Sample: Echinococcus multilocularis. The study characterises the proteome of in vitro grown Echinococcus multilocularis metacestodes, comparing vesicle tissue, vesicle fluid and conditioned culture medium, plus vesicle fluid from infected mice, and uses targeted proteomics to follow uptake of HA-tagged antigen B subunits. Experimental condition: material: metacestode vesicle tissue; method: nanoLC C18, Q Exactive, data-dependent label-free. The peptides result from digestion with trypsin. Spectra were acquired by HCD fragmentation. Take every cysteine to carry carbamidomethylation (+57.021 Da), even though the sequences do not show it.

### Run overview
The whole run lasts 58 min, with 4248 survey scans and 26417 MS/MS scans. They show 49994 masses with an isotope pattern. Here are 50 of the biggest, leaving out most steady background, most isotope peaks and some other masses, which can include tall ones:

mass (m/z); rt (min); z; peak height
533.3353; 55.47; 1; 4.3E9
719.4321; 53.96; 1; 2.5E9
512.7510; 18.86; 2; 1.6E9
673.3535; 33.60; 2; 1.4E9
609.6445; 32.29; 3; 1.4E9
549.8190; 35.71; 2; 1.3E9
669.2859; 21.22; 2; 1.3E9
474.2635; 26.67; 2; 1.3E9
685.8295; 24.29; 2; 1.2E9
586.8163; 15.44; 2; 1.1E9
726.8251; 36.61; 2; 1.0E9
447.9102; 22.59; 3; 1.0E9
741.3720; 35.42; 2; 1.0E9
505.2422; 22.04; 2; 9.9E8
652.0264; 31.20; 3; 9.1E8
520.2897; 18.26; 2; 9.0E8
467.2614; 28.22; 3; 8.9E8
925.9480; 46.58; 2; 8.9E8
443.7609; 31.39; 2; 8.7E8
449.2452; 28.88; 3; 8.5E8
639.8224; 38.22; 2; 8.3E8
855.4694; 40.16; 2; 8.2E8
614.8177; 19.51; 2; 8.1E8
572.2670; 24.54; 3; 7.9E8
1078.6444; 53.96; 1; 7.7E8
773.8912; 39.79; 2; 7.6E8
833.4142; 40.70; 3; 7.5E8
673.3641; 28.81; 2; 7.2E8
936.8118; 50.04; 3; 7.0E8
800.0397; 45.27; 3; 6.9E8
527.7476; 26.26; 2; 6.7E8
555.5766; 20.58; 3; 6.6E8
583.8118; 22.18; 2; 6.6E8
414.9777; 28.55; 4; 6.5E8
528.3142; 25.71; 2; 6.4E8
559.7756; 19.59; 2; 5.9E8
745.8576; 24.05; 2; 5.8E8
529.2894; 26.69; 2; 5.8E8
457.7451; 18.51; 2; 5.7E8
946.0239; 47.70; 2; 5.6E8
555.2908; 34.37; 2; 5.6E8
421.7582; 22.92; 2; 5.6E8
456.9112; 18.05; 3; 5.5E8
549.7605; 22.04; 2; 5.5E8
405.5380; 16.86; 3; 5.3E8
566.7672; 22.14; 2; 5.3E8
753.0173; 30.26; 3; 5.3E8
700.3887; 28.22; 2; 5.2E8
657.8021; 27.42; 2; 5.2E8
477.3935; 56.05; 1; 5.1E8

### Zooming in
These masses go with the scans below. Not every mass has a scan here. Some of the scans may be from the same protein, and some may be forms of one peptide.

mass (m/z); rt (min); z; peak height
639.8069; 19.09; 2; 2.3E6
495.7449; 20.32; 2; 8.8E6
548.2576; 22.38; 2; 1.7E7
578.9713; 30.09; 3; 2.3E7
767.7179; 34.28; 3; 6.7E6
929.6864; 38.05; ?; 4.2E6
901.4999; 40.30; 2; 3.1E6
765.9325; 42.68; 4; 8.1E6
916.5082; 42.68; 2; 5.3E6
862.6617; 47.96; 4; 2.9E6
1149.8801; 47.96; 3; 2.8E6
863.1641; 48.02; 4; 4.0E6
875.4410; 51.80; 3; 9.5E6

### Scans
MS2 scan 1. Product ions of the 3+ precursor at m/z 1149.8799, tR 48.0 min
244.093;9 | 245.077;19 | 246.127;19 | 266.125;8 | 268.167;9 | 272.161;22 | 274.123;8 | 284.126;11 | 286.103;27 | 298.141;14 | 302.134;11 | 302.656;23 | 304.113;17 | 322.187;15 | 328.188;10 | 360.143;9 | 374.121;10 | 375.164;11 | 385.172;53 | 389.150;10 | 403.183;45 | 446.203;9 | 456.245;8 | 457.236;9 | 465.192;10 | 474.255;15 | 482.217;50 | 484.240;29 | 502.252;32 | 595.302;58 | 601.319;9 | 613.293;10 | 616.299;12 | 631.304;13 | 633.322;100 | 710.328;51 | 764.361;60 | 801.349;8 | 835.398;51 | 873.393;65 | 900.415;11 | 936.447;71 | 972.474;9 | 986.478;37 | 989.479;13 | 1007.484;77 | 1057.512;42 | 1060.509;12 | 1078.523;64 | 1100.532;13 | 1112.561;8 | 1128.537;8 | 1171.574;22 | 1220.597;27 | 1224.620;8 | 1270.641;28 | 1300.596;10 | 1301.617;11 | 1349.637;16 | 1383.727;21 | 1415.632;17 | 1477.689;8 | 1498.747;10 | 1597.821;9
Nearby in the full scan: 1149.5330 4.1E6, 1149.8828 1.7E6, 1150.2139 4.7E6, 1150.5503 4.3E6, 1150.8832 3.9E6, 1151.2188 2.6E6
Ions assigned: 633.322 = y5 | 1007.484 = y9 | 936.447 = y8 | 1078.523 = y10 | 764.361 = y6 | 835.398 = y7 | 1270.641 = b12 | 1220.597 = y12 | 272.161 = b3 | 1171.574 = b11 | 1383.727 = b13 | 245.077 = internal DE | 1349.637 = y13 | 989.479 = y9-18 | 1100.532 = b10 | 616.299 = y5-17 | 1060.509 = y10-18 | 302.134 = internal VSD | 284.126 = internal VSD-18 | 1498.747 = b14 | 328.188 = internal VID | 374.121 = internal DEE | 1597.821 = b15 | 972.474 = b9 | 360.143 = internal MPM | 1477.689 = y15 | 266.125 = internal HQ
Proposed peptide: SLAVSDVYHQAVIDVDEEGAEAAAATAMPMMVR
Confidence in the match: 99%

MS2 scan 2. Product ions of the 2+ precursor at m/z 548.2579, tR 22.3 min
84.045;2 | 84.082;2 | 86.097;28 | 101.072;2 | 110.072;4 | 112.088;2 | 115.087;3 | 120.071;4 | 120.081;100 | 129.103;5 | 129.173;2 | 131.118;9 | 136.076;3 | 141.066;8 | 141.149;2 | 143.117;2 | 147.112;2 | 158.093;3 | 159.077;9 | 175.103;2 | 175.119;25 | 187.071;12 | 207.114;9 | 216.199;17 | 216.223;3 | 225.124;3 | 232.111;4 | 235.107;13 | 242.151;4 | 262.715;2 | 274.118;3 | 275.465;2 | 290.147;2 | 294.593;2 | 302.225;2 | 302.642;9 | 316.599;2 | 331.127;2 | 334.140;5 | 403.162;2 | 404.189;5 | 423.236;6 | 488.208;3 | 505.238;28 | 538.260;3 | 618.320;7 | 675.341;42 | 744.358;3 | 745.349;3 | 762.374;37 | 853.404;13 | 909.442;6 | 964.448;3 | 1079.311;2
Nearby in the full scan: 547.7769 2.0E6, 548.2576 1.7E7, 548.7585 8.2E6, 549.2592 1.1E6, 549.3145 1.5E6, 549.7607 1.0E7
Ions assigned: 120.081 = immonium F | 675.341 = y6 | 762.374 = y7 | 505.238 = y4 | 86.097 = immonium L/I | 175.119 = y1 | 235.107 = internal FS | 187.071 = b2 | 207.114 = internal FS-28 | 159.077 = a2 | 618.320 = y5 | 909.442 = y8 | 404.189 = y3 | 334.140 = b3 | 488.208 = y4-17 | 158.093 = y1-17 | 744.358 = y7-18 | 745.349 = y7-17 | 112.088 = immonium R-17 | 290.147 = y2 | 403.162 = b4-18 | 331.127 = internal TND
Proposed peptide: ADFSGITNDR
Confidence in the match: 99%

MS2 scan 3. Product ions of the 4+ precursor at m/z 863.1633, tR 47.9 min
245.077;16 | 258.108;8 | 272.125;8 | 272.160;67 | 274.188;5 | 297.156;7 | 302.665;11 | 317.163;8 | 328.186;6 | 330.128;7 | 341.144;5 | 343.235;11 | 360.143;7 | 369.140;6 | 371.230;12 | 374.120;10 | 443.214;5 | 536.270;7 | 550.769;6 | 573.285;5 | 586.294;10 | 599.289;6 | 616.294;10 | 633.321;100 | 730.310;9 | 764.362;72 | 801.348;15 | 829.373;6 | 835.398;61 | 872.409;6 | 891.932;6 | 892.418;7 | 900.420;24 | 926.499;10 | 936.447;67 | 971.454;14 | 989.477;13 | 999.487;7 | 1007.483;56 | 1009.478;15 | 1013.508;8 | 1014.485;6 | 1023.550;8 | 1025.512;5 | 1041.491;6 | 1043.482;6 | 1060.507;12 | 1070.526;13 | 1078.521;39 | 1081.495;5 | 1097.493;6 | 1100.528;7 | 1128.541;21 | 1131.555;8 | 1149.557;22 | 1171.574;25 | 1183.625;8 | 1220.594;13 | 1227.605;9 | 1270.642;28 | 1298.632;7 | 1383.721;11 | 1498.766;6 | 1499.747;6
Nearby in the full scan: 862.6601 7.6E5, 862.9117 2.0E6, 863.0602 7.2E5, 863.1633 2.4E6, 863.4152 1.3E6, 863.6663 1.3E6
Ions assigned: 633.321 = y5 | 764.362 = y6 | 272.160 = b3 | 936.447 = y8 | 835.398 = y7 | 1007.483 = y9 | 1078.521 = y10 | 1270.642 = b12 | 1171.574 = b11 | 1149.557 = y11 | 245.077 = internal DE | 1220.594 = y12 | 989.477 = y9-18 | 371.230 = b4 | 1060.507 = y10-18 | 1383.721 = b13 | 343.235 = a4 | 616.294 = y5-17 | 586.294 = b11(2+) | 374.120 = internal DEE | 272.125 = internal AEA | 1131.555 = y11-18 | 258.108 = internal EGA | 317.163 = y5(2+) | 330.128 = internal DVD | 1100.528 = b10 | 360.143 = internal MPM | 536.270 = y4 | 1498.766 = b14 | 1014.485 = b19(2+) | 328.186 = internal VID | 1041.491 = b20-17(2+) | 550.769 = b10(2+) | 274.188 = y2 | 573.285 = b6 | 443.214 = internal IDVD
Proposed peptide: SLAVSDVYHQAVIDVDEEGAEAAAATAMPMMVR as its M+2 isotope
Confidence in the match: 99%

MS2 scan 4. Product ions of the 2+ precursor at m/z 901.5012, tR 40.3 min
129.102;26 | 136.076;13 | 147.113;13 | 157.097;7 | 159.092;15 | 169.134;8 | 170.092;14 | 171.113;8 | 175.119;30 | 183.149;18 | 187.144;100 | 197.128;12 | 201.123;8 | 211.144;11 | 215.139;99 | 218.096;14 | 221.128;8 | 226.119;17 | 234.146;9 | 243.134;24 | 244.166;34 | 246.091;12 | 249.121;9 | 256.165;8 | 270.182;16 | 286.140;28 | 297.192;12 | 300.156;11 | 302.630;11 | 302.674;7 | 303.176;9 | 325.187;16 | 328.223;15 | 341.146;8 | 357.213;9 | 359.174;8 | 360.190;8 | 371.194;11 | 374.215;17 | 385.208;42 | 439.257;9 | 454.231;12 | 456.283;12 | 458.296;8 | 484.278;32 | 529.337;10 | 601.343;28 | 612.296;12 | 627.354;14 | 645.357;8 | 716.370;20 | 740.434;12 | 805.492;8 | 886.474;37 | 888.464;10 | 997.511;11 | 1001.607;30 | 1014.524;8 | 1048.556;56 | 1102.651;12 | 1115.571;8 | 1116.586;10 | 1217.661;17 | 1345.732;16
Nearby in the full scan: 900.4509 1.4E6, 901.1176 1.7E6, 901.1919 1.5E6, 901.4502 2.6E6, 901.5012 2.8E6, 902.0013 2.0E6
Ions assigned: 187.144 = a2 | 215.139 = b2 | 244.166 = y2 | 1001.607 = y9 | 129.102 = y1-18 | 1217.661 = y11 | 1345.732 = y13 | 328.223 = b3 | 147.113 = y1 | 136.076 = immonium Y | 1102.651 = y10 | 197.128 = b2-18 | 300.156 = internal LEG | 997.511 = b10 | 371.194 = internal LEGA | 529.337 = y5 | 439.257 = b4-18 | 805.492 = y7 | 458.296 = y4 | 360.190 = internal PVY | 645.357 = internal PVYLAT
Proposed peptide: TILEGADTPVYLATLPK
Confidence in the match: 99%

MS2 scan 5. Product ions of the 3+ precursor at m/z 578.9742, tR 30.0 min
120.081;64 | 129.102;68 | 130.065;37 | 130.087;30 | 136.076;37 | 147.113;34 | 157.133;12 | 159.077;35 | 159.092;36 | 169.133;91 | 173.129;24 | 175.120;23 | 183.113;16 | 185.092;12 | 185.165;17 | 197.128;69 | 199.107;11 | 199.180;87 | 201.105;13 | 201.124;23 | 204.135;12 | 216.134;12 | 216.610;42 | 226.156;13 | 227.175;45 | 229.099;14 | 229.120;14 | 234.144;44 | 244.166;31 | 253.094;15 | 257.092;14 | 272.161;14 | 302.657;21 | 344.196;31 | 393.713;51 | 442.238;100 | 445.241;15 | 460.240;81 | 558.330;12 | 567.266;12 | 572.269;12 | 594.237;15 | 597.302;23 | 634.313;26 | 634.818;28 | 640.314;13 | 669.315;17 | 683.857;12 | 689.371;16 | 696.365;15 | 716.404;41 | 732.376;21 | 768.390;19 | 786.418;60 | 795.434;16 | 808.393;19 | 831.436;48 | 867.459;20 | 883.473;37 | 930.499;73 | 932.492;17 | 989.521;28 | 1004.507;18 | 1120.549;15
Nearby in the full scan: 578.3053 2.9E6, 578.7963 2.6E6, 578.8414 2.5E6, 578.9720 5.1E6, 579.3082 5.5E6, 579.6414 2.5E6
Ions assigned: 460.240 = y4 | 129.102 = y1-18 | 120.081 = immonium F | 234.144 = y2 | 159.077 = b2 | 147.113 = y1 | 244.166 = a3 | 344.196 = internal PVF | 130.087 = y1-17 | 989.521 = y9 | 634.818 = y11(2+) isotope | 634.313 = y11(2+) | 597.302 = y5 | 732.376 = y13(2+) | 932.492 = y8 | 669.315 = internal PVFMGH | 795.434 = y7 | 1120.549 = y10 | 696.365 = y6 | 272.161 = b3 | 216.134 = y2-18 | 683.857 = y12(2+)
Proposed peptide: TGIPVFMGHVVHPESK
Confidence in the match: 99%

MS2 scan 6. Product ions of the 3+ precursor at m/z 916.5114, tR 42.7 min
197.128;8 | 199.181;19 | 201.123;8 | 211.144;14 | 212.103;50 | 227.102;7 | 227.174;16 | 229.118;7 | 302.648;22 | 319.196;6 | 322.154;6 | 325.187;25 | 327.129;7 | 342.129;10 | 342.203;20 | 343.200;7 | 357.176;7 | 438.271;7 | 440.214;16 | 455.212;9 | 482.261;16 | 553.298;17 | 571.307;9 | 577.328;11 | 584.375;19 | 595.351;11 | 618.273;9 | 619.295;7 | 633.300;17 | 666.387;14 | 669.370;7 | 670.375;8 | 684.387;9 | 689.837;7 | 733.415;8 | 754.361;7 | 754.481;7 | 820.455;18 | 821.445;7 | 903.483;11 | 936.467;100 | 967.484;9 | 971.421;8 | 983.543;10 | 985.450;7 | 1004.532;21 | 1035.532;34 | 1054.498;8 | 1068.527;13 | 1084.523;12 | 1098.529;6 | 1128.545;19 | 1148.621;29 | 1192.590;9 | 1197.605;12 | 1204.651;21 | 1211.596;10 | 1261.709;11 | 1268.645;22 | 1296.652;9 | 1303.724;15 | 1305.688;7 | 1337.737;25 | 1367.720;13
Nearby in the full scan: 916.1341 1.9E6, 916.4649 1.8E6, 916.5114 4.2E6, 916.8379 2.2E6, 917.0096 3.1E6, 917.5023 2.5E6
Ions assigned: 1337.737 = y12 | 584.375 = y5 | 1197.605 = b10 | 1084.523 = b9 | 983.543 = y9 | 1296.652 = b11 | 971.421 = b8 | 197.128 = b2 | 669.370 = y12(2+) | 754.481 = y7
Proposed peptide: VPFETHEMLIVLPEKNDGLPNLLK as its M+1 isotope
Confidence in the match: 90%

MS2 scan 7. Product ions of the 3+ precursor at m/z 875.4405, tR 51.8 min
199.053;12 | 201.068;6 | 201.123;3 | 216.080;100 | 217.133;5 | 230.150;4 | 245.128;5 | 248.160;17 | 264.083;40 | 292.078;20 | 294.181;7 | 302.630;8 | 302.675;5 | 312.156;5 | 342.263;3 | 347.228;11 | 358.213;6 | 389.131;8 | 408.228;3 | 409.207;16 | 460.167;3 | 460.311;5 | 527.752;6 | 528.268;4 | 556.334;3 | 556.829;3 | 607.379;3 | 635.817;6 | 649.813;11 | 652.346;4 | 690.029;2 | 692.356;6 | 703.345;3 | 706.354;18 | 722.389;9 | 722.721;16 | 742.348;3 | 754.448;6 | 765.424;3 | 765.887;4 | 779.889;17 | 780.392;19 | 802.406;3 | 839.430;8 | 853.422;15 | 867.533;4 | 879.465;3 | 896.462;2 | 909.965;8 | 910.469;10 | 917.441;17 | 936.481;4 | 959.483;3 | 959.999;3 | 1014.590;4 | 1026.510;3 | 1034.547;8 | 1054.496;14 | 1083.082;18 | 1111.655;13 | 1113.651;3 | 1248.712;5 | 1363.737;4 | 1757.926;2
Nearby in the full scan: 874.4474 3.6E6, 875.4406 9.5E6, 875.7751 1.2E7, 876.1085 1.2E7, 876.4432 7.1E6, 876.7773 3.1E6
Ions assigned: 264.083 = a2 | 292.078 = b2 | 1083.082 = y18(2+) | 248.160 = y2 | 409.207 = internal PPVD | 1111.655 = y9 | 347.228 = y3 | 389.131 = b3 | 1034.547 = y17(2+) | 294.181 = internal PPV | 754.448 = y6 | 358.213 = internal PFI | 312.156 = internal PVD | 1248.712 = y10 | 460.311 = y4 | 867.533 = y7 | 230.150 = y2-18 | 1363.737 = y11 | 652.346 = internal PFIFF | 936.481 = y15(2+) | 607.379 = y5 | 556.334 = y9(2+) | 703.345 = internal PPVDFF | 408.228 = internal FIF | 460.167 = b4
Proposed peptide: CMPAPPVDFFVDHPFIFFIVTK
Confidence in the match: 99%

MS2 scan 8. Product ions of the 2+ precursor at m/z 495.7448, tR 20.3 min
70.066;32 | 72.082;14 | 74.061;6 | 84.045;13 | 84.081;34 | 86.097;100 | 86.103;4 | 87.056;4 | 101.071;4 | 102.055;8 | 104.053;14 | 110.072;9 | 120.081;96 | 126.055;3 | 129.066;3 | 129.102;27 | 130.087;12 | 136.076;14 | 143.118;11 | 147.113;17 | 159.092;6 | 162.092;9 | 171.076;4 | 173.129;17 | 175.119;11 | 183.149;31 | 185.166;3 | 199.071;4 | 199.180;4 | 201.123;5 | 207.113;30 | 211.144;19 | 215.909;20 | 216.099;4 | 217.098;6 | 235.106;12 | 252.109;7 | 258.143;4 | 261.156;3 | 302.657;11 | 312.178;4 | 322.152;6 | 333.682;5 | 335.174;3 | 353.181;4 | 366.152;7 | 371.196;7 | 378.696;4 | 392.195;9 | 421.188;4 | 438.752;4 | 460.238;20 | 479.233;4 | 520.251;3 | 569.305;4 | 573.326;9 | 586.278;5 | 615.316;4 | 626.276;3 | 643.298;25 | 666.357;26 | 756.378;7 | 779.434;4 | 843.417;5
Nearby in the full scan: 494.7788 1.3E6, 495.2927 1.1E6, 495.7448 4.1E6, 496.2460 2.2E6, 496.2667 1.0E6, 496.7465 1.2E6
Ions assigned: 86.097 = immonium L/I | 120.081 = immonium F | 84.081 = immonium K-17 | 207.113 = a2 | 129.102 = y1-18 | 643.298 = y6 | 173.129 = internal SL-28 | 147.113 = y1 | 104.053 = immonium M | 235.106 = b2 | 130.087 = y1-17 | 110.072 = immonium H | 392.195 = y3 | 756.378 = y7 | 366.152 = internal GGHN | 252.109 = internal HN | 217.098 = b2-18 | 322.152 = y6(2+) | 843.417 = y8 | 586.278 = y5 | 201.123 = internal SL | 258.143 = internal SLG | 87.056 = immonium N | 378.696 = y7(2+) | 626.276 = y6-17
Proposed peptide: FSLGGHNMK
Confidence in the match: 99%

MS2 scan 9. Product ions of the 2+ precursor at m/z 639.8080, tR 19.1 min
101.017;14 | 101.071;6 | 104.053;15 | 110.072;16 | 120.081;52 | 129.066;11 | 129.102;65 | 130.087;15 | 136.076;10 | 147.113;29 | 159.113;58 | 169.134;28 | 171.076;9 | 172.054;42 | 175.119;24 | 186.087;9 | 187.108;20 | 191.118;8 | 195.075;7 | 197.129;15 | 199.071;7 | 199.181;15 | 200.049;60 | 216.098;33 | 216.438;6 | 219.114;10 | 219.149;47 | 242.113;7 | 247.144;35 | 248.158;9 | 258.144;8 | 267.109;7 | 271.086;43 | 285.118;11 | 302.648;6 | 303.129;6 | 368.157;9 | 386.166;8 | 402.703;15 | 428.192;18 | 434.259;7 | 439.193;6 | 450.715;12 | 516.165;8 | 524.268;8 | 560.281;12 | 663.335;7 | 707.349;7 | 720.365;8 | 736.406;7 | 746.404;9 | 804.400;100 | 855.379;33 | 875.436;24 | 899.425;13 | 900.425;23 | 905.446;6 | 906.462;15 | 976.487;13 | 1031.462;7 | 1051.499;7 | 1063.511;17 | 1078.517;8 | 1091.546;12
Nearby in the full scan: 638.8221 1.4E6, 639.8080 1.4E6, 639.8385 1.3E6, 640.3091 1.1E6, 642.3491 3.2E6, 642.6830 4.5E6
Ions assigned: 804.400 = y7 | 120.081 = immonium F | 216.098 = b2 | 875.436 = y8 | 175.119 = y1 | 1063.511 = y10 | 402.703 = y7(2+) | 976.487 = y9 | 560.281 = y5 | 285.118 = b3-18 | 386.166 = b4-18 | 199.071 = b2-17 | 707.349 = y6 | 303.129 = b3 | 101.071 = immonium Q
Proposed peptide: TNSTAPFGEQAR
Confidence in the match: 99%

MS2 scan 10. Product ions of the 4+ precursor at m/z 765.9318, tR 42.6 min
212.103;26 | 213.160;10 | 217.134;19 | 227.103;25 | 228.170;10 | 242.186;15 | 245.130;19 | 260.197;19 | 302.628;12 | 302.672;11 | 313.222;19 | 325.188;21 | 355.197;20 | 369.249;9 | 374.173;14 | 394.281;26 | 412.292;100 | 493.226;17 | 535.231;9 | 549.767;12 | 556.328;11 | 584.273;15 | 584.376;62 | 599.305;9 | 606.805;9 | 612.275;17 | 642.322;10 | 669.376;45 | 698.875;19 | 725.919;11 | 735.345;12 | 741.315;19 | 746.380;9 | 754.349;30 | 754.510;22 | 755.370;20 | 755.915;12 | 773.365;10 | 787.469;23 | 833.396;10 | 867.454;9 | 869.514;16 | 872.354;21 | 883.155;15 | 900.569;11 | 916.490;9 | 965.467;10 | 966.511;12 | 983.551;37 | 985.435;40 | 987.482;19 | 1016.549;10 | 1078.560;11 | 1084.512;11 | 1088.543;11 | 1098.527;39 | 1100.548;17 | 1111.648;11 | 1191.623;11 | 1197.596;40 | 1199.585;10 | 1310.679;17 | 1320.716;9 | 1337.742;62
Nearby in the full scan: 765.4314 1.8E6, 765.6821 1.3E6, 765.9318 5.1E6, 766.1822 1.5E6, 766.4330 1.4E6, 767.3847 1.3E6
Ions assigned: 412.292 = b4 | 1337.742 = y12 | 584.376 = y5 | 669.376 = y12(2+) | 983.551 = y9 | 394.281 = b4-18 | 325.188 = internal LPN | 355.197 = internal PEK | 260.197 = y2 | 313.222 = b3 | 698.875 = b12(2+) | 612.275 = internal PFETH | 869.514 = y8 | 242.186 = y2-18 | 374.173 = internal PFE | 1111.648 = y10 | 725.919 = y13(2+) | 556.328 = y10(2+) | 642.322 = b11(2+) | 1320.716 = y12-17
Proposed peptide: ALKVPFETHEMLIVLPEKNDGLPNLLK as its M+2 isotope
Confidence in the match: 90%

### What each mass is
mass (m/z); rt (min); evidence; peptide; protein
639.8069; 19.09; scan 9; TNSTAPFGEQAR; carbonyl reductase (NADPH) (A0A087VYH2)
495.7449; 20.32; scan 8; FSLGGHNMK; serp1
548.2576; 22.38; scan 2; ADFSGITNDR; serp1
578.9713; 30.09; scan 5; TGIPVFMGHVVHPESK; serp1
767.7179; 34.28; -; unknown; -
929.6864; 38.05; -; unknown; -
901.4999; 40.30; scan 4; TILEGADTPVYLATLPK; carbonyl reductase (NADPH) (A0A087VYH2)
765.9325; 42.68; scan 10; ALKVPFETHEMLIVLPEKNDGLPNLLK as its M+2 isotope; serp1
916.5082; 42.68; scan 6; VPFETHEMLIVLPEKNDGLPNLLK as its M+1 isotope; serp1
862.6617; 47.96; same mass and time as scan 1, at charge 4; SLAVSDVYHQAVIDVDEEGAEAAAATAMPMMVR; serp1
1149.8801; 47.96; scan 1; SLAVSDVYHQAVIDVDEEGAEAAAATAMPMMVR; serp1
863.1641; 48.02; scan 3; SLAVSDVYHQAVIDVDEEGAEAAAATAMPMMVR as its M+2 isotope; serp1
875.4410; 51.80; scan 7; CMPAPPVDFFVDHPFIFFIVTK; serp1

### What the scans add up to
- Scans 1, 2, 3, 5, 6, 7, 8 and 10: 7 peptides of Serine protease inhibitor (serp1, Q8WT41). These scans cover residues 219-245, 275-283 and 302-382 of its 382 residues.
- Scans 4 and 9: 2 peptides of carbonyl reductase (NADPH) (EmuJ_000113500, A0A087VYH2). These scans cover residues 98-109 and 241-257 of its 281 residues.